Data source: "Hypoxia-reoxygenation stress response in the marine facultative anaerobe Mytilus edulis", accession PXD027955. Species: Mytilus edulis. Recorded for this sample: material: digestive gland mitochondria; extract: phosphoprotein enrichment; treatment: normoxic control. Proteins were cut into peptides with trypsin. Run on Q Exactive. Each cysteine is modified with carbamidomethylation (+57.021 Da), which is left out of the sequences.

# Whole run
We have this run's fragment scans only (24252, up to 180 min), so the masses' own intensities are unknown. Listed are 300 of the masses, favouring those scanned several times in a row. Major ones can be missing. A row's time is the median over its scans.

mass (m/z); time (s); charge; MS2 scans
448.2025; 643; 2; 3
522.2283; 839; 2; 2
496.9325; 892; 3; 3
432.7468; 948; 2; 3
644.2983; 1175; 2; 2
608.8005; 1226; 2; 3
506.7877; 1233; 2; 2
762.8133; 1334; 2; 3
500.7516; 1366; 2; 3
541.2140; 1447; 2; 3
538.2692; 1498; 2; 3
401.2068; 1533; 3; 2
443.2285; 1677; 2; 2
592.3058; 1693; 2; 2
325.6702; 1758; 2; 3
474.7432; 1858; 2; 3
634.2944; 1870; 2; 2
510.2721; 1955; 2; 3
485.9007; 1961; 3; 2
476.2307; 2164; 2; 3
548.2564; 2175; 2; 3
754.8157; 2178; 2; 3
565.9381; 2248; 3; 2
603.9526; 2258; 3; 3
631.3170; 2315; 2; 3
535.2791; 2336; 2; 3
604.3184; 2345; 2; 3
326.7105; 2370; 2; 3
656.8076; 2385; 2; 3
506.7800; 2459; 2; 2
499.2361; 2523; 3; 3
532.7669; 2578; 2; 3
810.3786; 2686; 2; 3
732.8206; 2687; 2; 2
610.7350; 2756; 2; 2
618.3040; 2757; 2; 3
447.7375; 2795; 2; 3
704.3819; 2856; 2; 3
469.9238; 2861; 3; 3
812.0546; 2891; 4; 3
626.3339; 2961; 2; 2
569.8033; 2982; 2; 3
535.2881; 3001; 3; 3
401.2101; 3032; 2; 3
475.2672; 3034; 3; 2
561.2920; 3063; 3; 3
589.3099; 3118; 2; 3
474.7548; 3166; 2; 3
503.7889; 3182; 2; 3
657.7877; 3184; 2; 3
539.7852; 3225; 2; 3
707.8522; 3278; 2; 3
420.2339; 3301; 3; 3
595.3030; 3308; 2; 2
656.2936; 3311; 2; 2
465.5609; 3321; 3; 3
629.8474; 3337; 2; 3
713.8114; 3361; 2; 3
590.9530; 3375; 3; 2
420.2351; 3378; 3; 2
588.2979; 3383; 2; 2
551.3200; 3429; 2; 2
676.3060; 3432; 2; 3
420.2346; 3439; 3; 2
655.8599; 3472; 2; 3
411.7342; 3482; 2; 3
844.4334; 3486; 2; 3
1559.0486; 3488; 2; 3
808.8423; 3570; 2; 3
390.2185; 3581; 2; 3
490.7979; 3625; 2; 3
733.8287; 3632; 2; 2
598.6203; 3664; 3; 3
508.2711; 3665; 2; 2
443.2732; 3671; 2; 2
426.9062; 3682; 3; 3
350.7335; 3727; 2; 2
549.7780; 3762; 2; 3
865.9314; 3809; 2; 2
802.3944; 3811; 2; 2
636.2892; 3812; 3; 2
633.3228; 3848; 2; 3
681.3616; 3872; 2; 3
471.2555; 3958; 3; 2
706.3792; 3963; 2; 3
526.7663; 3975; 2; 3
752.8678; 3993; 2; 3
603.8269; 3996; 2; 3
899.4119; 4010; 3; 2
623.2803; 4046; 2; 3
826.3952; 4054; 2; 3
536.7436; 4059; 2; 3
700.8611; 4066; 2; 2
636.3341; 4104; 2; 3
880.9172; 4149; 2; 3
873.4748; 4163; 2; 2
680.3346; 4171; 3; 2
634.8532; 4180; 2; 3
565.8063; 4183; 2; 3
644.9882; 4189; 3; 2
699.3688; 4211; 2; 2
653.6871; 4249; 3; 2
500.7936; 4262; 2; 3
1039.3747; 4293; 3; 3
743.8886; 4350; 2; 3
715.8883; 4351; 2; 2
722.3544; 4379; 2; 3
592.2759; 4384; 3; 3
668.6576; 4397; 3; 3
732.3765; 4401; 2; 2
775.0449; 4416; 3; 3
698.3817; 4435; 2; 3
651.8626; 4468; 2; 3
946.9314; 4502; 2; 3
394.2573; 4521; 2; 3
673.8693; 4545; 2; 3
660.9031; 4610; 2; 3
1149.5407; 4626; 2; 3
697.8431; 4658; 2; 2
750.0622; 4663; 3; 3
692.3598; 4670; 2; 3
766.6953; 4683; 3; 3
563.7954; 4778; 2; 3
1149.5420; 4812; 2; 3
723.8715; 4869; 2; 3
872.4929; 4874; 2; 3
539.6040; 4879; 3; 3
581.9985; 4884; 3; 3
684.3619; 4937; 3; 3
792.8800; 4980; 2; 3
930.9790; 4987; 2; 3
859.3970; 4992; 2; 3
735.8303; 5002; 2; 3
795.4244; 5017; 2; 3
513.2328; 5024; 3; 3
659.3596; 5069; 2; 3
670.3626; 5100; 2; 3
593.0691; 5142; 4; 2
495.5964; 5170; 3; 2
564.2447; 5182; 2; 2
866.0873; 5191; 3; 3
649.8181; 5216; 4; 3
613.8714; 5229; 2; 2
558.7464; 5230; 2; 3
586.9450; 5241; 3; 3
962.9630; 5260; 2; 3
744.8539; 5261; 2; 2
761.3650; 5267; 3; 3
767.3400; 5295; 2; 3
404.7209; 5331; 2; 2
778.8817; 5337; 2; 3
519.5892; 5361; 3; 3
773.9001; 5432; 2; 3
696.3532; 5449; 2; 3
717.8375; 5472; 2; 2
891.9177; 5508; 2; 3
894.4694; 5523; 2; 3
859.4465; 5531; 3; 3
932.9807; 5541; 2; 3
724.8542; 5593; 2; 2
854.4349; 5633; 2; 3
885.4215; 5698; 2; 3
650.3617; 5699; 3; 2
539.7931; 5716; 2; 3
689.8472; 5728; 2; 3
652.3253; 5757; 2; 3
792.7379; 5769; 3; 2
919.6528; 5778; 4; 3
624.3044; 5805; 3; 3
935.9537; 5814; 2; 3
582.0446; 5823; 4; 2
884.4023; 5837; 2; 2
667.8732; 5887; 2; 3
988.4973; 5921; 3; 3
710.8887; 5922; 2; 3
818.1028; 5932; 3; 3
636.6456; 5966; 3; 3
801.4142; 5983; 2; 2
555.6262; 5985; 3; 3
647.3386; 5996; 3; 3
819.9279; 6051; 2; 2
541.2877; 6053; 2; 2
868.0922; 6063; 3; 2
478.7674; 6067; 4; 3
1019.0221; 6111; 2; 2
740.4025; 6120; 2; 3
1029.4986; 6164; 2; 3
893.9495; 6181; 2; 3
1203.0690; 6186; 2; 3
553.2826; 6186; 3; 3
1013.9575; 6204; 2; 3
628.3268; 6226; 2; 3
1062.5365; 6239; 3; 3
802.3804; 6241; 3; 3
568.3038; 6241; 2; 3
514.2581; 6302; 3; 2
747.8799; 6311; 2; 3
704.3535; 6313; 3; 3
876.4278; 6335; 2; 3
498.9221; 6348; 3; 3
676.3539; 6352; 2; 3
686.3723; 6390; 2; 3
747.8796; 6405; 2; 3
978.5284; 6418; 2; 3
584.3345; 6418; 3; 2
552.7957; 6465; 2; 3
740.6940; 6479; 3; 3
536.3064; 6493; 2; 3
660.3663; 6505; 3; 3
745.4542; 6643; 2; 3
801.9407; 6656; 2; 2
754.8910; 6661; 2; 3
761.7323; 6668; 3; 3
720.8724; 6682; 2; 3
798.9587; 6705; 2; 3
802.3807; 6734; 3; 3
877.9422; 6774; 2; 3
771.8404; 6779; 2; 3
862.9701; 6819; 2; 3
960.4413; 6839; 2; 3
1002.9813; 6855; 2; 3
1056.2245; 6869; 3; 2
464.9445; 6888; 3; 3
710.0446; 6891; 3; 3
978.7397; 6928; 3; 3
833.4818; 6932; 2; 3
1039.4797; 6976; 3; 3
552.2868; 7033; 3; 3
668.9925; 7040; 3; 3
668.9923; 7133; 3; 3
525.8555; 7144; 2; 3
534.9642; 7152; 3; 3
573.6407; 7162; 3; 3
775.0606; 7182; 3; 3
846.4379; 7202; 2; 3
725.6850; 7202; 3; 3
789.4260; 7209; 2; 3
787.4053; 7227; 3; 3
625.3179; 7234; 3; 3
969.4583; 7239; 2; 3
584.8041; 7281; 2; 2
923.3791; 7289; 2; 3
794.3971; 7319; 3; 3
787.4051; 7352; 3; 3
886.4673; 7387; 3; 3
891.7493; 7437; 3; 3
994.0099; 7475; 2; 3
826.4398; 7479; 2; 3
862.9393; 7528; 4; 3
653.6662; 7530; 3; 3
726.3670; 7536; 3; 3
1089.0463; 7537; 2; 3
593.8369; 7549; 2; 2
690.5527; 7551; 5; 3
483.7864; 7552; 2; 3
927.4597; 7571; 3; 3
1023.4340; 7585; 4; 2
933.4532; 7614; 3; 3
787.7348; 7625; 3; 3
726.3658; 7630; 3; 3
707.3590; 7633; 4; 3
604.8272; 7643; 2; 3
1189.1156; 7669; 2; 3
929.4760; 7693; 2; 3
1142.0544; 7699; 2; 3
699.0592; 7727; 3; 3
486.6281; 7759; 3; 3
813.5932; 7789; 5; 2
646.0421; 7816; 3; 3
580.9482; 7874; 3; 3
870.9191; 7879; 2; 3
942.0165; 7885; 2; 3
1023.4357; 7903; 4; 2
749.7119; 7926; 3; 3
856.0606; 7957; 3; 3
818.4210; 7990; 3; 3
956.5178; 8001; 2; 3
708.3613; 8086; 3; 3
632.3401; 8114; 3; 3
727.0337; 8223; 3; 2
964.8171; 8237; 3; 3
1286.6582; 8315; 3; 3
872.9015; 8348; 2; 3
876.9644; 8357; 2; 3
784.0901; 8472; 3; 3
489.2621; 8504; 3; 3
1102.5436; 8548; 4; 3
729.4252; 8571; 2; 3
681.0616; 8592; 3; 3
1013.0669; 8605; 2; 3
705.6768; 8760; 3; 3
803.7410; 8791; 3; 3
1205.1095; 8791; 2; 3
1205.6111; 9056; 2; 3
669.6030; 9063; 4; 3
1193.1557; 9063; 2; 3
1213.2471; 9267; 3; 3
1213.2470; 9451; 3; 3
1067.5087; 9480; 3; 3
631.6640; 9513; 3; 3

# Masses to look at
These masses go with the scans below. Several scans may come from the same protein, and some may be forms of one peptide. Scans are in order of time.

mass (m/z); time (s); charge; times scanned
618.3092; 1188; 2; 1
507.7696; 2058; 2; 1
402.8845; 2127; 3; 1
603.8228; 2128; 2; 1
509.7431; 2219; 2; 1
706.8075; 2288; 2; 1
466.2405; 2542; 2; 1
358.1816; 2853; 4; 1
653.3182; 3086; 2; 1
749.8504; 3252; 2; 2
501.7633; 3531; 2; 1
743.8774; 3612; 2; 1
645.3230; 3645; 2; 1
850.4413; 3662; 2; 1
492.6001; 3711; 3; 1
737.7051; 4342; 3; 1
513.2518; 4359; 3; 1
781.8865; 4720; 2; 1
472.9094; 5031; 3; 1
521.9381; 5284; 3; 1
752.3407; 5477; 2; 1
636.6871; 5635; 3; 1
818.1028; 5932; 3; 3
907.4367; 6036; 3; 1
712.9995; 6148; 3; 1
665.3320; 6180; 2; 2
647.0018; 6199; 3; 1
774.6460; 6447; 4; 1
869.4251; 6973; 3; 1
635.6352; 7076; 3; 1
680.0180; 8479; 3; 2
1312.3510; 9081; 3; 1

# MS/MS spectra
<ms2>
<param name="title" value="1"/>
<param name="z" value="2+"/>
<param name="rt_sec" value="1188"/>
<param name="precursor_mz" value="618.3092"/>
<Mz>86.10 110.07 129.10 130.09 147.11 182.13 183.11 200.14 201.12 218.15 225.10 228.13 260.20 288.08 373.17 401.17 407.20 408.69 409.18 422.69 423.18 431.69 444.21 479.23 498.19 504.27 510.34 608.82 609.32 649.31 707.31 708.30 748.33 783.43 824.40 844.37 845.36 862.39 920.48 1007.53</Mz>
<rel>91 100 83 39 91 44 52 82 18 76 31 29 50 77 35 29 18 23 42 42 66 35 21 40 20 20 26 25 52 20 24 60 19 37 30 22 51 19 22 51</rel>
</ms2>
Ranked matches: no peptide assigned

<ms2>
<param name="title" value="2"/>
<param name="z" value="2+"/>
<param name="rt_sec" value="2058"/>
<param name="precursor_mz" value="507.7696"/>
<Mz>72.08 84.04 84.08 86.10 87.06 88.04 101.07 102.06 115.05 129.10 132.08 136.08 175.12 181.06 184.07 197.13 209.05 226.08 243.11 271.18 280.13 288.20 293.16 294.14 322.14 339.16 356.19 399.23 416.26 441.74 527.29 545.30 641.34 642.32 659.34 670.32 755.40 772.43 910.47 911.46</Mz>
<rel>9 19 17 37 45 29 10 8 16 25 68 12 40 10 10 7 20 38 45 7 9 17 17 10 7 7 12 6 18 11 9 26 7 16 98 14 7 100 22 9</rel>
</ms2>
Ranked matches:
1. NQLNEQLR (confidence 99%)
Ions assigned: 175.12: y1 | 288.20: y2 | 416.26: y3 | 545.30: y4 | 659.34: y5 | 772.43: y6 | 243.11: b2 | 356.19: b3 | 271.18: y2-NH3 | 399.23: y3-NH3 | 527.29: y4-H2O | 641.34: y5-H2O | 642.32: y5-NH3 | 755.40: y6-NH3 | 441.74: y7-H2O++ | 226.08: b2-NH3 | 339.16: b3-NH3 | 87.06: a1 | 84.04: imm E-H2O | 86.10: imm L/I | 101.07: imm Q | 102.06: imm E

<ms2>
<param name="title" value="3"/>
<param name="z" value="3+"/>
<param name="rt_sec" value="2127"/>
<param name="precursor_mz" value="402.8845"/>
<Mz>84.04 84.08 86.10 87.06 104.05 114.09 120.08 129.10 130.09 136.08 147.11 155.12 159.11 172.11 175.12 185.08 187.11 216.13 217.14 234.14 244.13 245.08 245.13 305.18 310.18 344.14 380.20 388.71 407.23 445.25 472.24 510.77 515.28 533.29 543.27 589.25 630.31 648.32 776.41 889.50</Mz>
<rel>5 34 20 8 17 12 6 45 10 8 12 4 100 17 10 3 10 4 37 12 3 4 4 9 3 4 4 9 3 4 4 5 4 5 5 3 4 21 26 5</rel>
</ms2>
Ranked matches:
1. SVMIKDEVASK (confidence 99%)
Ions assigned: 147.11: y1 | 234.14: y2 | 305.18: y3 | 533.29: y5 | 648.32: y6 | 776.41: y7 | 388.71: y7++ | 889.50: y8 | 445.25: y8++ | 510.77: y9++ | 187.11: b2 | 129.10: y1-H2O | 130.09: y1-NH3 | 216.13: y2-H2O | 515.28: y5-H2O | 630.31: y6-H2O | 380.20: y7-NH3++ | 159.11: a2 | 217.14: internal-MI-CO | 244.13: internal-KD | 245.08: internal-DE | 245.13: internal-MI | 344.14: internal-DEV | 472.24: internal-KDEV | 84.04: imm E-H2O | 84.08: imm K-NH3 | 86.10: imm L/I | 104.05: imm M

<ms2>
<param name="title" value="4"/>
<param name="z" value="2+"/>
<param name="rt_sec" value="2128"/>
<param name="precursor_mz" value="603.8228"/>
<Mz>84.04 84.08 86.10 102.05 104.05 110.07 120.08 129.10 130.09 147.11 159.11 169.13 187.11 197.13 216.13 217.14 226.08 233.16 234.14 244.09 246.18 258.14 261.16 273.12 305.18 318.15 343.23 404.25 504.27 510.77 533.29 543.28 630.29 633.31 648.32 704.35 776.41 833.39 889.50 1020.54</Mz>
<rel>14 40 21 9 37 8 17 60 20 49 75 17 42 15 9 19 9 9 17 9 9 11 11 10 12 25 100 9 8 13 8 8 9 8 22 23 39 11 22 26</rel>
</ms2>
The same neutral mass as scan 3, at another charge and at about the same time. The peaks in common include that scan's y1, y2, y3, y5, y6, y7, y8 and y9++.
Ranked matches:
1. SVMIKDEVASK (confidence 99%)
Ions assigned: 147.11: y1 | 234.14: y2 | 305.18: y3 | 404.25: y4 | 533.29: y5 | 648.32: y6 | 776.41: y7 | 889.50: y8 | 1020.54: y9 | 510.77: y9++ | 187.11: b2 | 318.15: b3 | 129.10: y1-H2O | 130.09: y1-NH3 | 216.13: y2-H2O | 258.14: y5-H2O++ | 159.11: a2 | 84.04: imm E-H2O | 84.08: imm K-NH3 | 86.10: imm L/I | 102.05: imm E | 104.05: imm M

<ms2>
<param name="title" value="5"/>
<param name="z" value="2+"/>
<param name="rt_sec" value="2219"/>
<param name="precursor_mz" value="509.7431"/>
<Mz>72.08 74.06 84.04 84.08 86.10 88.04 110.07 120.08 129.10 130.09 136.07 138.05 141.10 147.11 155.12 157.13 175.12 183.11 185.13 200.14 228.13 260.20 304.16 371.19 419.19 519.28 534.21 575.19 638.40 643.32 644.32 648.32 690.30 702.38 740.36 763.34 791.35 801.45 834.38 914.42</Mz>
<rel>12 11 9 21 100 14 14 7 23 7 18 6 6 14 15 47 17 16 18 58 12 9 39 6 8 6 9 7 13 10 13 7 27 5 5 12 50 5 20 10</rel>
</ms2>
Ranked matches:
1. NLTGVDDER (confidence 99%)
Ions assigned: 175.12: y1 | 304.16: y2 | 419.19: y3 | 534.21: y4 | 690.30: y6 | 791.35: y7 | 228.13: b2 | 200.14: a2 | 72.08: imm V | 74.06: imm T | 84.04: imm E-H2O | 86.10: imm L/I | 88.04: imm D
Probable co-eluting peptide: ALADEGSDIK (2+, m/z 509.76): 147.11: y1 | 185.13: b2 | 260.20: y2 | 371.19: b4 | 519.28: y5 | 648.32: y6 | 763.34: y7 | 834.38: y8

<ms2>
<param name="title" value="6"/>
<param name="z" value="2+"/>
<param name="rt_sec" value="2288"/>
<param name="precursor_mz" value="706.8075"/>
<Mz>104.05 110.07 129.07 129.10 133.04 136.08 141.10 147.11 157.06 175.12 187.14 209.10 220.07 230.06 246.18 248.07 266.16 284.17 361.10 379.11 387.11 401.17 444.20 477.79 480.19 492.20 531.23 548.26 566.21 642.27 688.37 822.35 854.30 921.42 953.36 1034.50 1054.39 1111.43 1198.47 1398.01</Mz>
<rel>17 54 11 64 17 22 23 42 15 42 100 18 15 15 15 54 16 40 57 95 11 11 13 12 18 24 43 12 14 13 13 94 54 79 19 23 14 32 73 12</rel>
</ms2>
Ranked matches:
1. CSMLVYQSCHK (confidence 99%)
Ions assigned: 147.11: y1 | 284.17: y2 | 444.20: y3 | 531.23: y4 | 822.35: y6 | 921.42: y7 | 1034.50: y8 | 248.07: b2 | 379.11: b3 | 492.20: b4 | 129.10: y1-H2O | 266.16: y2-H2O | 230.06: b2-H2O | 361.10: b3-H2O | 1111.43: b9-H2O | 133.04: a1 | 220.07: a2 | 104.05: imm M | 110.07: imm H | 136.08: imm Y

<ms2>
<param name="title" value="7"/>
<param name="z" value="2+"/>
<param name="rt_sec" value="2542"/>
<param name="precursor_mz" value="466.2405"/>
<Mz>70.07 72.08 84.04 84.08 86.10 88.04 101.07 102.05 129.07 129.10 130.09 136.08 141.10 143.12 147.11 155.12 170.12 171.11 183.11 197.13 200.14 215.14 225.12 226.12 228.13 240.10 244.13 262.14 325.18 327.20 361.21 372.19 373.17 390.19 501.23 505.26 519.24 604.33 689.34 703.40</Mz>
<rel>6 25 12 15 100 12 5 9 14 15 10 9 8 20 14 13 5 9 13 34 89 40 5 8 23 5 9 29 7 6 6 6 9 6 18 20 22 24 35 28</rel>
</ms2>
Ranked matches:
1. EIGLEQDK (confidence 99%)
Ions assigned: 147.11: y1 | 262.14: y2 | 390.19: y3 | 519.24: y4 | 689.34: y6 | 129.10: y1-H2O | 130.09: y1-NH3 | 244.13: y2-H2O | 372.19: y3-H2O | 373.17: y3-NH3 | 501.23: y4-H2O | 225.12: b2-H2O | 102.05: a1 | 215.14: a2 | 143.12: internal-IG-CO | 171.11: internal-IG | 84.04: imm E-H2O | 84.08: imm K-NH3 | 86.10: imm L/I | 88.04: imm D | 101.07: imm Q
Probable co-eluting peptide: NIVVGSVDK (2+, m/z 465.77): 228.13: b2 | 327.20: b3 | 361.21: y3 | 505.26: y5 | 604.33: y6 | 703.40: y7

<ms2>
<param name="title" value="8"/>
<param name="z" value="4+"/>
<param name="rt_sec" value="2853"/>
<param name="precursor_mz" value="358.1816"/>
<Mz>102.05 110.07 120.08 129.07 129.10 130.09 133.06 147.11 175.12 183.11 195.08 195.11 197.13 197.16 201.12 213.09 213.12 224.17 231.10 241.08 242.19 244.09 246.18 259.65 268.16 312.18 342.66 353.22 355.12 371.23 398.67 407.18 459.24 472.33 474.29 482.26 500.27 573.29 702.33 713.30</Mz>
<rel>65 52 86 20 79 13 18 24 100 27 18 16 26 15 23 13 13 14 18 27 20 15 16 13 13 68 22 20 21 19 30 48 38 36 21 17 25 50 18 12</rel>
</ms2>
Ranked matches:
1. KLEEVEENFHR (confidence 99%)
Ions assigned: 175.12: y1 | 312.18: y2 | 459.24: y3 | 573.29: y4 | 702.33: y5 | 242.19: b2 | 371.23: b3 | 500.27: b4 | 342.66: y5-H2O++ | 407.18: y6-H2O++ | 224.17: b2-H2O | 353.22: b3-H2O | 482.26: b4-H2O | 244.09: internal-EN | 102.05: imm E | 110.07: imm H | 120.08: imm F

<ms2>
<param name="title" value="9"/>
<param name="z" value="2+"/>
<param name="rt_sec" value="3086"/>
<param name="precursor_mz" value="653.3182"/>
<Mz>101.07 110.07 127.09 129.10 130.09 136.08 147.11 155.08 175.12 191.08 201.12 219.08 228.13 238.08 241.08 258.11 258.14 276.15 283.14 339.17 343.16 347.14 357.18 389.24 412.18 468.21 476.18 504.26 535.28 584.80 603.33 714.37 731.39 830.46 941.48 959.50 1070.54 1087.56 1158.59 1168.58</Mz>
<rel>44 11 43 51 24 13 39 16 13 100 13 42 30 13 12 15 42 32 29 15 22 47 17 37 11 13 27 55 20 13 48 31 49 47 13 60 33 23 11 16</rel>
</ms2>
Ranked matches:
1. M(+15.99)AQEVQVDIEK (confidence 99%)
Ions assigned: 147.11: y1 | 276.15: y2 | 389.24: y3 | 504.26: y4 | 603.33: y5 | 731.39: y6 | 830.46: y7 | 959.50: y8 | 1087.56: y9 | 1158.59: y10 | 219.08: b2 | 347.14: b3 | 476.18: b4 | 129.10: y1-H2O | 130.09: y1-NH3 | 258.14: y2-H2O | 714.37: y6-NH3 | 941.48: y8-H2O | 1070.54: y9-NH3 | 535.28: y9-H2O++ | 155.08: b2-CH4SO | 283.14: b3-CH4SO | 412.18: b4-CH4SO | 191.08: a2 | 228.13: internal-VQ | 258.11: internal-QE | 339.17: internal-QEV-H2O | 343.16: internal-QVD | 357.18: internal-QEV | 101.07: imm Q

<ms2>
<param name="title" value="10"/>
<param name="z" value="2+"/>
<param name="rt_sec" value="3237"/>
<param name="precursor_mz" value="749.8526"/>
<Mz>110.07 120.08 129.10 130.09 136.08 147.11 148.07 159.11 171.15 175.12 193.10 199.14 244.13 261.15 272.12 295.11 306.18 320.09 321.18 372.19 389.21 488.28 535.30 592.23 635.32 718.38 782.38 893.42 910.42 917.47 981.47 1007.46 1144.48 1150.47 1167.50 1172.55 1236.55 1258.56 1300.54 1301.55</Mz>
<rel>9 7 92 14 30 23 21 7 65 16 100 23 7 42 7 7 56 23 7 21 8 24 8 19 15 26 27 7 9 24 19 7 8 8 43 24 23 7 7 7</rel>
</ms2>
Ranked matches:
1. VVGDM(+15.99)AQFM(+15.99)VQNK (confidence 99%)
Ions assigned: 147.11: y1 | 261.15: y2 | 389.21: y3 | 488.28: y4 | 635.32: y5 | 782.38: y6 | 981.47: y8 | 199.14: b2 | 129.10: y1-H2O | 130.09: y1-NH3 | 244.13: y2-NH3 | 372.19: y3-NH3 | 718.38: y6-CH4SO | 893.42: y7-NH3 | 1236.55: y11-CH4SO | 171.15: a2 | 272.12: internal-VGD | 320.09: internal-GDM(+15.99) | 120.08: imm F

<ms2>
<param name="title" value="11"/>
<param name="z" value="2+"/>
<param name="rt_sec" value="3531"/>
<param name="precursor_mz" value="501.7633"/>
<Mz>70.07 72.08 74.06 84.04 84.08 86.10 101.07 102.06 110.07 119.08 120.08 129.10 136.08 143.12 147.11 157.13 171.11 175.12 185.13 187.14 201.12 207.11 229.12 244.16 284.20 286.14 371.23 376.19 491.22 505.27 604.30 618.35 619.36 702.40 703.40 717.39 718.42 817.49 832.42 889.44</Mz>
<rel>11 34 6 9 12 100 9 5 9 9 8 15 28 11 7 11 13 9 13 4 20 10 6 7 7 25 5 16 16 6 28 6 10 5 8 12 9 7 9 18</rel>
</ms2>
Ranked matches:
1. LGDIIDNSR (confidence 99%)
Ions assigned: 175.12: y1 | 376.19: y3 | 491.22: y4 | 604.30: y5 | 717.39: y6 | 832.42: y7 | 889.44: y8 | 171.11: b2 | 286.14: b3 | 143.12: a2 | 201.12: internal-DI-CO | 229.12: internal-DI | 86.10: imm L/I

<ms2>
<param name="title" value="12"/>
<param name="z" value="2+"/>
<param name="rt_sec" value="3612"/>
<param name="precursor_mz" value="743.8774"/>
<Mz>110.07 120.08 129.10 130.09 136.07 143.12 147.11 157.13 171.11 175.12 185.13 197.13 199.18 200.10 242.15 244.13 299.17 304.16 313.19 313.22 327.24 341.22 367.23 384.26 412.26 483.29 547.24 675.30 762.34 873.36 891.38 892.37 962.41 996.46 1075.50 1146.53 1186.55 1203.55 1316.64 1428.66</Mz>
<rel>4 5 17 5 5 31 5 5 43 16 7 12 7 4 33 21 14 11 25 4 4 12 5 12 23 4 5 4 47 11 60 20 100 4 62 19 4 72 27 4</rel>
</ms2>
Ranked matches:
1. AVIGALAESQNEER (confidence 99%)
Ions assigned: 175.12: y1 | 304.16: y2 | 547.24: y4 | 675.30: y5 | 762.34: y6 | 891.38: y7 | 962.41: y8 | 1075.50: y9 | 1146.53: y10 | 1203.55: y11 | 1316.64: y12 | 171.11: b2 | 341.22: b4 | 412.26: b5 | 143.12: a2 | 384.26: a5 | 157.13: internal-AL-CO | 185.13: internal-AL | 242.15: internal-IGA | 313.19: internal-GALA

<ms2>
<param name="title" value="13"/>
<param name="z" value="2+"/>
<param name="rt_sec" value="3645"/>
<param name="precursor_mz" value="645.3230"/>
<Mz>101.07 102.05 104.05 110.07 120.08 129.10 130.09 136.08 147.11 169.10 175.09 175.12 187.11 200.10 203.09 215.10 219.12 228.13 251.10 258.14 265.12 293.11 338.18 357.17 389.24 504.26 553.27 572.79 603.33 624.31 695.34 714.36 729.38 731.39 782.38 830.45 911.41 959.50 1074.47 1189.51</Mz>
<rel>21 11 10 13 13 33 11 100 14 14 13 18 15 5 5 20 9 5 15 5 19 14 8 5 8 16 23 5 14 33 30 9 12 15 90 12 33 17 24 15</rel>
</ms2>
Relative to scan 9, the neutral mass is about 15.99 Da lighter. Recurring here: that scan's y1, y3, y4, y5, y6, y7 and y8. Shifted by that mass: scan 9's b2 to 203.09.
Ranked matches:
1. MAQEVQVDIEK (confidence 99%)
Ions assigned: 147.11: y1 | 389.24: y3 | 504.26: y4 | 603.33: y5 | 731.39: y6 | 830.45: y7 | 959.50: y8 | 203.09: b2 | 129.10: y1-H2O | 130.09: y1-NH3 | 258.14: y2-H2O | 714.36: y6-NH3 | 175.09: a2 | 101.07: imm Q | 102.05: imm E | 104.05: imm M
Probable co-eluting peptide: VDYESAASQYR (2+, m/z 644.79): 175.12: y1 | 215.10: b2 | 338.18: y2 | 553.27: y4 | 624.31: y5 | 695.34: y6 | 782.38: y7 | 911.41: y8 | 1074.47: y9 | 1189.51: y10

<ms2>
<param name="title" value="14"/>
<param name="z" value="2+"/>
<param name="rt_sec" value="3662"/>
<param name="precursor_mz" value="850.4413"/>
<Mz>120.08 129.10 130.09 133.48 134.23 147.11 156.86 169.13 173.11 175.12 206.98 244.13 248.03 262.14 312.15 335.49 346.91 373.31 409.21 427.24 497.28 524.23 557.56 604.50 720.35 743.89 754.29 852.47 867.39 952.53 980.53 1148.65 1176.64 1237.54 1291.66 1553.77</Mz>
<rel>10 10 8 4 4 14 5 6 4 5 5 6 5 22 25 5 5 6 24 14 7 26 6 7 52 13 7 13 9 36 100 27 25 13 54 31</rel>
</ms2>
Ranked matches:
1. VNGRPGASLQPVDFDK (confidence 99%)
Ions assigned: 147.11: y1 | 262.14: y2 | 409.21: y3 | 524.23: y4 | 720.35: y6 | 743.89: y14++ | 427.24: b4 | 852.47: b9 | 980.53: b10 | 1176.64: b12 | 1291.66: b13 | 1553.77: b15 | 129.10: y1-H2O | 130.09: y1-NH3 | 244.13: y2-H2O | 952.53: a10 | 1148.65: a12 | 312.15: internal-PVD | 120.08: imm F

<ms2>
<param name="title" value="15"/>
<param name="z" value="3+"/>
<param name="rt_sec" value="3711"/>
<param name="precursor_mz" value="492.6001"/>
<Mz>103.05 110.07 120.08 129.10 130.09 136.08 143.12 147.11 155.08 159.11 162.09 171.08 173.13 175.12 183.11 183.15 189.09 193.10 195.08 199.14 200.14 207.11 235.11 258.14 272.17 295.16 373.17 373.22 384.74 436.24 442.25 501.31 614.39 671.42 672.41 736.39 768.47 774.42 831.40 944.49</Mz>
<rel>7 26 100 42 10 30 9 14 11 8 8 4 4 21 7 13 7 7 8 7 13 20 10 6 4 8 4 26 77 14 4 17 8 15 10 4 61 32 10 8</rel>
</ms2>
Ranked matches:
1. FSTSGLDPGIKPTR (confidence 99%)
Ions assigned: 175.12: y1 | 373.22: y3 | 501.31: y4 | 614.39: y5 | 671.42: y6 | 768.47: y7 | 384.74: y7++ | 442.25: y8++ | 235.11: b2 | 207.11: a2 | 155.08: internal-PG | 171.08: internal-ST-H2O | 189.09: internal-ST | 258.14: internal-SGL | 120.08: imm F

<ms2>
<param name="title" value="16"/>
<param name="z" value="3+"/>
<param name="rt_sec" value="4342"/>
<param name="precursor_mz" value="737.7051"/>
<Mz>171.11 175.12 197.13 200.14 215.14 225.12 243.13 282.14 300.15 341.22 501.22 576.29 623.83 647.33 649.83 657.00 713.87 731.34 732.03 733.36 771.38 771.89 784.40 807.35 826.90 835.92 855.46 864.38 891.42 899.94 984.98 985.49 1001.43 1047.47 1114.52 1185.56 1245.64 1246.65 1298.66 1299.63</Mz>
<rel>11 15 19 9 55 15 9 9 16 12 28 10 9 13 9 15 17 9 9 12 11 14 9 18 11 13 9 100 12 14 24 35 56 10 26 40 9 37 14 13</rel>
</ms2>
Ranked matches:
1. EIGLEQDKIALHGCAIQCR (confidence 99%)
Ions assigned: 175.12: y1 | 576.29: y4 | 647.33: y5 | 807.35: y6 | 864.38: y7 | 1001.43: y8 | 501.22: y8++ | 1114.52: y9 | 1185.56: y10 | 649.83: y11++ | 713.87: y12++ | 771.38: y13++ | 899.94: y15++ | 984.98: y17++ | 243.13: b2 | 300.15: b3 | 826.90: y14-NH3++ | 891.42: y15-NH3++ | 225.12: b2-H2O | 282.14: b3-H2O | 215.14: a2 | 732.03: precursor-NH3+++ | 171.11: internal-IG | 985.49: y17++ 13C

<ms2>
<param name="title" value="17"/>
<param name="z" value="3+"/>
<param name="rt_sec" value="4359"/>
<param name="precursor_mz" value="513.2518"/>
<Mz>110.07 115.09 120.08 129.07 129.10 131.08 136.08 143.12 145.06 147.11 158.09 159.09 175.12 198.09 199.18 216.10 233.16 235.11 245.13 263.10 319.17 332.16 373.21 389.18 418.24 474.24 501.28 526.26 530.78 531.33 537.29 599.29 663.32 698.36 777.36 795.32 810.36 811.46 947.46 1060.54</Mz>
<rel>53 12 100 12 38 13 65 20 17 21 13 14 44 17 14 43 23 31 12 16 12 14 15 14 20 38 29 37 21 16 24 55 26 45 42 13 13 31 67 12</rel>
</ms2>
Ranked matches:
1. GSADFIGINHYTSR (confidence 99%)
Ions assigned: 175.12: y1 | 526.26: y4 | 663.32: y5 | 332.16: y5++ | 777.36: y6 | 389.18: y6++ | 947.46: y8 | 474.24: y8++ | 1060.54: y9 | 530.78: y9++ | 145.06: b2 | 216.10: b3 | 158.09: y1-NH3 | 245.13: y2-NH3 | 198.09: b3-H2O | 235.11: internal-DF-CO | 263.10: internal-DF | 110.07: imm H | 120.08: imm F | 136.08: imm Y

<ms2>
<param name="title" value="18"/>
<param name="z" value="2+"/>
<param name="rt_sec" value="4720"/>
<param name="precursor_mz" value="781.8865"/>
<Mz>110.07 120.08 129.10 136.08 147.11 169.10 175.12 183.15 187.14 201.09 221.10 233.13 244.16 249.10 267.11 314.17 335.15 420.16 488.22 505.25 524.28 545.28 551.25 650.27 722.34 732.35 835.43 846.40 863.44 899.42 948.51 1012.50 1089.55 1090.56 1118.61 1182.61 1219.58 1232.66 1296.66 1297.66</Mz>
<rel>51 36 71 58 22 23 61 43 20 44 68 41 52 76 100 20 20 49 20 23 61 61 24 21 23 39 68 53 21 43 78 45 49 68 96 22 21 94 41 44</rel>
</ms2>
Ranked matches:
1. EHNGLLLM(+15.99)DTTFR (confidence 99%)
Ions assigned: 175.12: y1 | 524.28: y4 | 899.42: y7 | 1012.50: y8 | 1182.61: y10 | 1296.66: y11 | 267.11: b2 | 551.25: b5 | 835.43: y7-CH4SO | 948.51: y8-CH4SO | 1118.61: y10-CH4SO | 1232.66: y11-CH4SO | 249.10: b2-H2O | 420.16: b4-H2O | 110.07: imm H | 120.08: imm F | 1297.66: y11 13C

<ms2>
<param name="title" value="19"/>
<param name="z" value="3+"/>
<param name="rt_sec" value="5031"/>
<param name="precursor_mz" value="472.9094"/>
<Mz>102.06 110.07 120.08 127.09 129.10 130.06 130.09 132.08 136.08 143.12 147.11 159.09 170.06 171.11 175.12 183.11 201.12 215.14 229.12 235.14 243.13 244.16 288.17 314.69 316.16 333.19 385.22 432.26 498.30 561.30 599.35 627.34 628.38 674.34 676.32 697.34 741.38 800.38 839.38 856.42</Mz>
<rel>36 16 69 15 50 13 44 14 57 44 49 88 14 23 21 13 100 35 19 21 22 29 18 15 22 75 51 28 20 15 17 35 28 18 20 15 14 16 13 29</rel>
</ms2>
Ranked matches:
1. DLRLENDEVWK (confidence 99%)
Ions assigned: 147.11: y1 | 333.19: y2 | 432.26: y3 | 561.30: y4 | 676.32: y5 | 229.12: b2 | 385.22: b3 | 498.30: b4 | 627.34: b5 | 741.38: b6 | 856.42: b7 | 129.10: y1-H2O | 130.09: y1-NH3 | 316.16: y2-NH3 | 839.38: b7-NH3 | 201.12: a2 | 599.35: a5 | 215.14: internal-LE-CO | 243.13: internal-LE | 102.06: imm E | 159.09: imm W

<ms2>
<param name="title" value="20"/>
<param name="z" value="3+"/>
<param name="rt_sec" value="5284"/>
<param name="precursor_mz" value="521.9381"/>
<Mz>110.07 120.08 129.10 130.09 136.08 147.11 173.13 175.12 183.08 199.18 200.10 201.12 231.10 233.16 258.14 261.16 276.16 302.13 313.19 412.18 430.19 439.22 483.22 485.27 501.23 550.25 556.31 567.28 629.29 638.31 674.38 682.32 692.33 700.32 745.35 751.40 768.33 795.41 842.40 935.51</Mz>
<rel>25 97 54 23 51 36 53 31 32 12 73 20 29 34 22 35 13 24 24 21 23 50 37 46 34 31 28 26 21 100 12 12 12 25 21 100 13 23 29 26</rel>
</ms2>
Ranked matches:
1. AQTEAQAIIAQYEK (confidence 99%)
Ions assigned: 147.11: y1 | 276.16: y2 | 439.22: y3 | 567.28: y4 | 638.31: y5 | 751.40: y6 | 935.51: y8 | 200.10: b2 | 430.19: b4 | 501.23: b5 | 629.29: b6 | 700.32: b7 | 129.10: y1-H2O | 130.09: y1-NH3 | 258.14: y2-H2O | 550.25: y4-NH3 | 183.08: b2-NH3 | 412.18: b4-H2O | 483.22: b5-H2O | 682.32: b7-H2O | 795.41: b8-H2O | 231.10: internal-TE | 302.13: internal-TEA | 313.19: internal-QAI | 136.08: imm Y

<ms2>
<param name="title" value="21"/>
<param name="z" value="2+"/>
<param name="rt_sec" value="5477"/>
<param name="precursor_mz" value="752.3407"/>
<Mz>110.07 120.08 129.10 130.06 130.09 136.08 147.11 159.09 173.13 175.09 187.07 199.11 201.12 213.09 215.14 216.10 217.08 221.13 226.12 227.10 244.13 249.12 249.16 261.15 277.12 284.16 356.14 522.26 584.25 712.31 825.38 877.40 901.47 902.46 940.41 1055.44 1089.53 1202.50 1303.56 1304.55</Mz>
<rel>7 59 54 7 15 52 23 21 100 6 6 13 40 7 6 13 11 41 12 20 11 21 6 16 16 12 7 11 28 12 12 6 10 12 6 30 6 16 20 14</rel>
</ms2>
Ranked matches:
1. SITFDDLQCYNK (confidence 99%)
Ions assigned: 147.11: y1 | 261.15: y2 | 584.25: y4 | 712.31: y5 | 825.38: y6 | 940.41: y7 | 1055.44: y8 | 1202.50: y9 | 1303.56: y10 | 201.12: b2 | 129.10: y1-H2O | 130.09: y1-NH3 | 244.13: y2-NH3 | 284.16: b3-H2O | 173.13: a2 | 215.14: internal-IT | 221.13: internal-TF-CO | 249.12: internal-TF | 120.08: imm F | 136.08: imm Y

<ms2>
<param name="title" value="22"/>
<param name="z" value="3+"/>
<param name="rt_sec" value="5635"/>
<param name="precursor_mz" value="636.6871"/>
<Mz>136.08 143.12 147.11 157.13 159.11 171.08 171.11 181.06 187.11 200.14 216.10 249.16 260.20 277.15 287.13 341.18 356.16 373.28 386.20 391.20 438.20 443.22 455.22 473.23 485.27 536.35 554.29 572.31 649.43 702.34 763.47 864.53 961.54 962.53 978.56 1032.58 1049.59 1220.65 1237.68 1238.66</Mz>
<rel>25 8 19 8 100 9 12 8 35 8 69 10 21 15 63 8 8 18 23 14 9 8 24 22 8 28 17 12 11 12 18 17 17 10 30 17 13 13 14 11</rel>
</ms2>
Ranked matches:
1. SVSQAVVSTANTNLYLIK (confidence 99%)
Ions assigned: 147.11: y1 | 260.20: y2 | 373.28: y3 | 536.35: y4 | 649.43: y5 | 763.47: y6 | 864.53: y7 | 978.56: y8 | 1049.59: y9 | 1237.68: y11 | 187.11: b2 | 473.23: b5 | 572.31: b6 | 961.54: y8-NH3 | 1032.58: y9-NH3 | 1220.65: y11-NH3 | 455.22: b5-H2O | 554.29: b6-H2O | 159.11: a2 | 143.12: internal-AV-CO | 171.11: internal-AV | 216.10: internal-SQ | 249.16: internal-LY-CO | 277.15: internal-LY | 287.13: internal-SQA | 386.20: internal-VSQA | 391.20: internal-NLY | 443.22: internal-NTNL | 136.08: imm Y

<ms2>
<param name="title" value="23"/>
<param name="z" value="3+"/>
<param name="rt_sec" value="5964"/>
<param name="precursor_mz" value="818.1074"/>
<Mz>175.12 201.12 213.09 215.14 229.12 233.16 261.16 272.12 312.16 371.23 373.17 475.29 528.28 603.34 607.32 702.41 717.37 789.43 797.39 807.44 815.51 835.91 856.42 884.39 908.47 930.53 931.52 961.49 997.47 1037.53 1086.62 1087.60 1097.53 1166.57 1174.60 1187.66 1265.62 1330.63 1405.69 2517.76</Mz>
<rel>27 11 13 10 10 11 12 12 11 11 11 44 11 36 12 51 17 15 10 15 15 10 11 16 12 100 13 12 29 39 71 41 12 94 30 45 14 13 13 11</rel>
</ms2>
Ranked matches:
1. LQVEHTVTEEVTGVDLVQSQIK (confidence 90%)
Ions assigned: 475.29: y4 | 603.34: y5 | 702.41: y6 | 815.51: y7 | 930.53: y8 | 1086.62: y10 | 1187.66: y11 | 607.32: b5 | 807.44: b7 | 908.47: b8 | 1037.53: b9 | 1166.57: b10 | 1265.62: b11 | 371.23: y3-NH3 | 789.43: b7-H2O | 1405.69: b13-H2O | 201.12: internal-TV | 229.12: internal-VE | 272.12: internal-GVD | 373.17: internal-TGVD

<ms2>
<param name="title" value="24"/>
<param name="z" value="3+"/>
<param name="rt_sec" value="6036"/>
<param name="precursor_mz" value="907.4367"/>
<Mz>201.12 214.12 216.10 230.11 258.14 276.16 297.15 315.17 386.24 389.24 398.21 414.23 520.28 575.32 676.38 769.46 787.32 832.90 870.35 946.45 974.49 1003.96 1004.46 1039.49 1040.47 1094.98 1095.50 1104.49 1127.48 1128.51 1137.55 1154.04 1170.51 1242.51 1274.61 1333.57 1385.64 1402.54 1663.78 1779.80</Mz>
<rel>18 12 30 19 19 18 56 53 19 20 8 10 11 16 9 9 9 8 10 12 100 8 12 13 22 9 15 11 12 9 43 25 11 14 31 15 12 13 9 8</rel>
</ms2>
Ranked matches:
1. VTNVTQADLDNFQHYPSNTWLEK (confidence 99%)
Ions assigned: 276.16: y2 | 389.24: y3 | 575.32: y4 | 974.49: y8 | 1137.55: y9 | 1274.61: y10 | 1663.78: y13 | 946.45: y15++ | 1003.96: y16++ | 1039.49: y17++ | 1154.04: y19++ | 201.12: b2 | 315.17: b3 | 414.23: b4 | 258.14: y2-H2O | 1385.64: y11-NH3 | 297.15: b3-H2O | 386.24: a4 | 214.12: internal-NV | 216.10: internal-TN | 230.11: internal-TQ | 1004.46: y16++ 13C

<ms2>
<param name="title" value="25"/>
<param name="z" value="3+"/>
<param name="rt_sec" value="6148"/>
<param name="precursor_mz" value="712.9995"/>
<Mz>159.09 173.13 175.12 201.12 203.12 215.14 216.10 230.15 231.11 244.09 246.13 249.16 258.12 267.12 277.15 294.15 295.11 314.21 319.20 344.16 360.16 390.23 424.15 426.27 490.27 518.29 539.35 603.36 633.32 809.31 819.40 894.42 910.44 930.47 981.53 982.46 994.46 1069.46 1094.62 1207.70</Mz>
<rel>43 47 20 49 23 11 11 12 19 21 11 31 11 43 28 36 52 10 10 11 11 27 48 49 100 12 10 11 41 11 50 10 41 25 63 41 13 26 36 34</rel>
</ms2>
Ranked matches:
1. IYSINEGYSQYWDQATAK (confidence 90%)
Ions assigned: 319.20: y3 | 390.23: y4 | 518.29: y5 | 633.32: y6 | 819.40: y7 | 982.46: y8 | 277.15: b2 | 201.12: y2-NH3 | 249.16: a2 | 159.09: imm W

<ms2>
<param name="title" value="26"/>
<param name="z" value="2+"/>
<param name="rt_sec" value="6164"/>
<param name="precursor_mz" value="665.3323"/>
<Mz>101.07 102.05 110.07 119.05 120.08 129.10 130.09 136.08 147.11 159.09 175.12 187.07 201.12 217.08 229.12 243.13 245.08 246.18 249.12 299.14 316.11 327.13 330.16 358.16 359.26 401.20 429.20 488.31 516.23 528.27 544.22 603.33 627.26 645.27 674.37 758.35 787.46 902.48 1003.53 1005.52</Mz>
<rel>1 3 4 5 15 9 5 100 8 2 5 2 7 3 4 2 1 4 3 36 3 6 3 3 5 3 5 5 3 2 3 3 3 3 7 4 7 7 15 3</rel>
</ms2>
Ranked matches:
1. YYTDLADELVK (confidence 99%)
Ions assigned: 147.11: y1 | 246.18: y2 | 359.26: y3 | 488.31: y4 | 603.33: y5 | 674.37: y6 | 787.46: y7 | 902.48: y8 | 1003.53: y9 | 327.13: b2 | 129.10: y1-H2O | 130.09: y1-NH3 | 299.14: a2 | 187.07: internal-AD | 201.12: internal-DL-CO | 217.08: internal-TD | 229.12: internal-DL | 243.13: internal-EL | 245.08: internal-DE | 316.11: internal-ADE | 330.16: internal-TDL | 401.20: internal-TDLA | 429.20: internal-LADE | 102.05: imm E | 136.08: imm Y

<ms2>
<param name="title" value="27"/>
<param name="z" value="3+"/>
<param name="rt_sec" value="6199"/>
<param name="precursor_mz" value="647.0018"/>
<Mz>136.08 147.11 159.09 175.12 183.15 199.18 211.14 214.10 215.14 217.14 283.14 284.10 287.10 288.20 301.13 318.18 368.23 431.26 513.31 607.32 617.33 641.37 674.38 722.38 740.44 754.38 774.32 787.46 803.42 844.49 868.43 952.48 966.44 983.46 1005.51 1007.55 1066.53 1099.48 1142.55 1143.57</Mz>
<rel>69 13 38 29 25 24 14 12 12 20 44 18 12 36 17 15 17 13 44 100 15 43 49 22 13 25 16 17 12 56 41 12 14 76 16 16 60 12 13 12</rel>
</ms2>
Ranked matches:
1. LGETEEDPIDVVQGAPIR via the M+1 peak (confidence 90%)
Ions assigned: 175.12: y1 | 288.20: y2 | 513.31: y5 | 641.37: y6 | 740.44: y7 | 774.32: b7 | 1099.48: b10 | 368.23: y3-NH3 | 966.44: b9-H2O

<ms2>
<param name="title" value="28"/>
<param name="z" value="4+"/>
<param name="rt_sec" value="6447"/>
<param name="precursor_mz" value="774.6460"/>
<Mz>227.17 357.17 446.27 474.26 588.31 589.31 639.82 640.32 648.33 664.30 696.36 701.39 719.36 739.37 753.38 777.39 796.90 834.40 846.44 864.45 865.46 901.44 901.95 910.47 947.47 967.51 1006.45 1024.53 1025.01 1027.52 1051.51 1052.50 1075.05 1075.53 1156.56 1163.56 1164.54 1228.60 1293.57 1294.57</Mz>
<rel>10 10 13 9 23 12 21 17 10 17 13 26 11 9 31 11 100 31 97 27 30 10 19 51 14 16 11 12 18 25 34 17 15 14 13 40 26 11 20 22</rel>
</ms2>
Ranked matches:
1. YKDLQADITDLQVSNIARPSEYESAIR (confidence 99%)
Ions assigned: 446.27: y4 | 1051.51: y9 | 639.82: y11++ | 696.36: y12++ | 753.38: y13++ | 796.90: y14++ | 846.44: y15++ | 910.47: y16++ | 1024.53: y18++ | 1075.05: y19++ | 648.33: b5 | 719.36: b6 | 834.40: b7 | 947.47: b8 | 1163.56: b10 | 901.95: y16-NH3++ | 357.17: internal-DLQ
Probable co-eluting peptide: SREYQLNDSAEYYLNALDR (3+, m/z 774.03): 474.26: y4 | 588.31: y5 | 664.30: b5 | 701.39: y6 | 864.45: y7 | 1006.45: b8 | 1027.52: y8 | 1156.56: y9 | 1293.57: b11

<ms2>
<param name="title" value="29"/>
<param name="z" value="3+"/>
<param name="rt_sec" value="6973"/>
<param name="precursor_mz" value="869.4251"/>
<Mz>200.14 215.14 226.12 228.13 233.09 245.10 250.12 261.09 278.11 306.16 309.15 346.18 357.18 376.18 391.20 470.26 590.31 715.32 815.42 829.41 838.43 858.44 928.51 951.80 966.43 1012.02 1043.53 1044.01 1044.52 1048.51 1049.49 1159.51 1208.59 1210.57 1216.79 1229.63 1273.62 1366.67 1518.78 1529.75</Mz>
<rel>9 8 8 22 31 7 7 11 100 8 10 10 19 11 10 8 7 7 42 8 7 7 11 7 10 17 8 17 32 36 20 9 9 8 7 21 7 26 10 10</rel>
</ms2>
Ranked matches:
1. YNIEPM(+15.99)VTLYHWDLPQTINDK (confidence 99%)
Ions assigned: 376.18: y3 | 590.31: y5 | 815.42: y7 | 928.51: y8 | 1043.53: y9 | 1229.63: y10 | 1366.67: y11 | 1529.75: y12 | 1044.01: y17++ | 278.11: b2 | 391.20: b3 | 1012.02: y17-CH4SO++ | 261.09: b2-NH3 | 250.12: a2 | 200.14: internal-NI-CO | 215.14: internal-TL | 226.12: internal-PQ | 228.13: internal-NI | 245.10: internal-PM(+15.99) | 357.18: internal-NIE

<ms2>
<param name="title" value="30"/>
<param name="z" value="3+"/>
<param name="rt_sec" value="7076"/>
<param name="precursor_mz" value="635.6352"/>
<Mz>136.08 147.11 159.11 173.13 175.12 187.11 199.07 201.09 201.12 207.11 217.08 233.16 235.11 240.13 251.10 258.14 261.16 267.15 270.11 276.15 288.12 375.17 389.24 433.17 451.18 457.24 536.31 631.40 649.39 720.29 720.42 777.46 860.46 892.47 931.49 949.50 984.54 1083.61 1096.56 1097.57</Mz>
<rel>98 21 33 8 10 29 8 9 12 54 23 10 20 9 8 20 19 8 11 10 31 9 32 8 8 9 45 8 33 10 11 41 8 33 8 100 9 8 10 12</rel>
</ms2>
Ranked matches:
1. AYSEAESAFGN(+0.98)GALFLEK (confidence 99%)
Ions assigned: 147.11: y1 | 276.15: y2 | 389.24: y3 | 536.31: y4 | 649.39: y5 | 720.42: y6 | 777.46: y7 | 892.47: y8 | 949.50: y9 | 1096.56: y10 | 235.11: b2 | 451.18: b4 | 258.14: y2-H2O | 931.49: y9-H2O | 433.17: b4-H2O | 720.29: b7-H2O | 207.11: a2 | 199.07: internal-SE-H2O | 201.09: internal-EA | 217.08: internal-SE | 233.16: internal-LF-CO | 251.10: internal-YS | 261.16: internal-LF | 270.11: internal-SEA-H2O | 288.12: internal-SEA | 136.08: imm Y | 1097.57: y10 13C

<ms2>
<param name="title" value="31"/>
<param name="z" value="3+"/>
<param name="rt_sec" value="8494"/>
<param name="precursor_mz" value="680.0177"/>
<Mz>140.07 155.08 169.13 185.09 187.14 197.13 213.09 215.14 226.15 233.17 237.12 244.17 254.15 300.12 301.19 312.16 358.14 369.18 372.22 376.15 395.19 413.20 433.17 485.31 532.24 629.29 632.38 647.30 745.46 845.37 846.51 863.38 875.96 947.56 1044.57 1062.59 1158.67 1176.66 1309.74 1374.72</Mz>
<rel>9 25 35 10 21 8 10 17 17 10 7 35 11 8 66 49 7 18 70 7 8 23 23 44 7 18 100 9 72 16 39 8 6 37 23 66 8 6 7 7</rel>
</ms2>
Ranked matches:
1. ETYGPVDTLDTTLFLAGPK (confidence 99%)
Ions assigned: 244.17: y2 | 301.19: y3 | 372.22: y4 | 485.31: y5 | 632.38: y6 | 745.46: y7 | 846.51: y8 | 947.56: y9 | 1062.59: y10 | 647.30: b6 | 863.38: b8 | 226.15: y2-H2O | 1044.57: y10-H2O | 1374.72: y13-NH3 | 213.09: b2-H2O | 376.15: b3-H2O | 433.17: b4-H2O | 629.29: b6-H2O | 845.37: b8-H2O | 155.08: internal-GP | 169.13: internal-PV-CO | 187.14: internal-TL-CO | 197.13: internal-PV | 215.14: internal-TL | 254.15: internal-GPV | 312.16: internal-PVD | 369.18: internal-GPVD | 413.20: internal-PVDT

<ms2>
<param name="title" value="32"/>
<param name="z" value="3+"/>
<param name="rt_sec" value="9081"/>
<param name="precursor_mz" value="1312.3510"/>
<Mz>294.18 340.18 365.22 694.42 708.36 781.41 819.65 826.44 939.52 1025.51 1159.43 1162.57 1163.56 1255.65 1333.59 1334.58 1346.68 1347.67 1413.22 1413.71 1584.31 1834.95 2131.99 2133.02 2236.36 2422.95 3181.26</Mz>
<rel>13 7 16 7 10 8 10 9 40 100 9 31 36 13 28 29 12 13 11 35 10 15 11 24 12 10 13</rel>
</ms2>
Ranked matches:
1. GLPPVAAYLNIPEIIQIAQENEVDAIHPGYGFLSER via the M+1 peak (confidence 40%)
2. GLPPVAAYLNIPEIIQIAQEN(+0.98)EVDAIHPGYGFLSER (confidence 10%)
3. GLPPVAAYLNIPEIIQ(+0.98)IAQENEVDAIHPGYGFLSER (confidence 5%)
Deamidation and a 13C precursor both add about 1 Da.
Ions assigned for the leading candidate: 708.36: y6 | 1025.51: y9 | 1162.57: y10 | 1346.68: y12 | 2131.99: y19 | 1413.22: y25++ | 365.22: b4 | 294.18: internal-PPV | 340.18: internal-IPE | 1163.56: y10 13C | 1347.67: y12 13C

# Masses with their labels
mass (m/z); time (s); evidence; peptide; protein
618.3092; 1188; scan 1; no label; -
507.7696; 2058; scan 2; NQLNEQLR; SRGAP (A0A8S3SW40)
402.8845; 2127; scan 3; SVMIKDEVASK; pyruvate carboxylase (A0A8S3RTJ0)
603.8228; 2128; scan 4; SVMIKDEVASK; pyruvate carboxylase (A0A8S3RTJ0)
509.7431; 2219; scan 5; NLTGVDDER; SHP1 (A0A8S3TZW6)
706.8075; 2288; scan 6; CSMLVYQSCHK; SRGAP (A0A8S3SW40)
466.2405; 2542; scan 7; EIGLEQDK; pyruvate carboxylase (A0A8S3RTJ0)
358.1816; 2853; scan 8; KLEEVEENFHR; pyruvate carboxylase (A0A8S3RTJ0)
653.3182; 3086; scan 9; M(+15.99)AQEVQVDIEK; pyruvate carboxylase (A0A8S3RTJ0)
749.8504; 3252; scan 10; VVGDM(+15.99)AQFM(+15.99)VQNK; pyruvate carboxylase (A0A8S3RTJ0)
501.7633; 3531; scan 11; LGDIIDNSR; SRGAP (A0A8S3SW40)
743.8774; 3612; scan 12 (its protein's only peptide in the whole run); AVIGALAESQNEER; Large ribosomal subunit protein mL44 (A0A8S3UUI2) (rests on one peptide)
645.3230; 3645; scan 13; MAQEVQVDIEK; pyruvate carboxylase (A0A8S3RTJ0)
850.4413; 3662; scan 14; VNGRPGASLQPVDFDK; pyruvate carboxylase (A0A8S3RTJ0)
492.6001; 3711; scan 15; FSTSGLDPGIKPTR; MACPF domain-containing protein (A0A8S3QSB2)
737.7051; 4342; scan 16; EIGLEQDKIALHGCAIQCR; pyruvate carboxylase (A0A8S3RTJ0)
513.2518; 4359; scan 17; GSADFIGINHYTSR; beta-glucosidase (A0A8S3RP85)
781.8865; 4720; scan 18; EHNGLLLM(+15.99)DTTFR; pyruvate carboxylase (A0A8S3RTJ0)
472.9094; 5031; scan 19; DLRLENDEVWK; SRGAP (A0A8S3SW40)
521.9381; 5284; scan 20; AQTEAQAIIAQYEK; Band 7 domain-containing protein (A0A8S3V649)
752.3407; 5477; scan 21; SITFDDLQCYNK; Band 7 domain-containing protein (A0A8S3V649)
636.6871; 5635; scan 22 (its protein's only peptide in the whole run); SVSQAVVSTANTNLYLIK; Uncharacterized protein (A0A8S3SXZ0) (rests on one peptide)
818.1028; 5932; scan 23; LQVEHTVTEEVTGVDLVQSQIK; pyruvate carboxylase (A0A8S3RTJ0)
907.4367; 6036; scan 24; VTNVTQADLDNFQHYPSNTWLEK; fatty acid amide hydrolase (A0A8S3QD09)
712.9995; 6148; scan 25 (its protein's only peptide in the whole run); IYSINEGYSQYWDQATAK; Fructose-1,6-bisphosphatase isozyme 2 (A0A8S3SR05) (rests on one peptide)
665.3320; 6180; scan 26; YYTDLADELVK; pyruvate carboxylase (A0A8S3RTJ0)
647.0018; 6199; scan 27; LGETEEDPIDVVQGAPIR via the M+1 peak; SHP1 (A0A8S3TZW6)
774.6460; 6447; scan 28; YKDLQADITDLQVSNIARPSEYESAIR; Band 7 domain-containing protein (A0A8S3V649)
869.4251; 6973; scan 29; YNIEPM(+15.99)VTLYHWDLPQTINDK; beta-glucosidase (A0A8S3RP85)
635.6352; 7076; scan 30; AYSEAESAFGN(+0.98)GALFLEK; pyruvate carboxylase (A0A8S3RTJ0)
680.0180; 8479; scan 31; ETYGPVDTLDTTLFLAGPK; pyruvate carboxylase (A0A8S3RTJ0)
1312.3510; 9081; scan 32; GLPPVAAYLNIPEIIQIAQENEVDAIHPGYGFLSER via the M+1 peak (only a guess); pyruvate carboxylase (A0A8S3RTJ0), if the peptide is right

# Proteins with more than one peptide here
- Scans 2, 6, 11 and 19: 4 peptides of SRGAP (MEDL_34424, A0A8S3SW40). These scans cover residues 11-18, 111-119, 253-263 and 342-352 of its 396 residues.
- Scans 3, 4, 7, 8, 9, 10, 13, 14, 16, 18, 23, 26, 30 and 31: 12 peptides of pyruvate carboxylase (MEDL_25754, A0A8S3RTJ0). These scans cover residues 224-252, 344-365, 374-392, 604-616, 767-777, 968-980, 1029-1044, 1080-1109 and 1141-1151 of its 1237 residues. Scan 32 may belong here too.
- Scans 5 and 27: 2 peptides of SHP1 (MEDL_49319, A0A8S3TZW6). These scans cover residues 12-20 and 163-180 of its 376 residues.
- Scans 17 and 29: 2 peptides of beta-glucosidase (MEDL_24488, A0A8S3RP85). These scans cover residues 136-156 and 324-337 of its 892 residues.
- Scans 20, 21 and 28: 3 peptides of Band 7 domain-containing protein (MEDL_65085, A0A8S3V649). These scans cover residues 80-91, 167-193 and 245-258 of its 308 residues.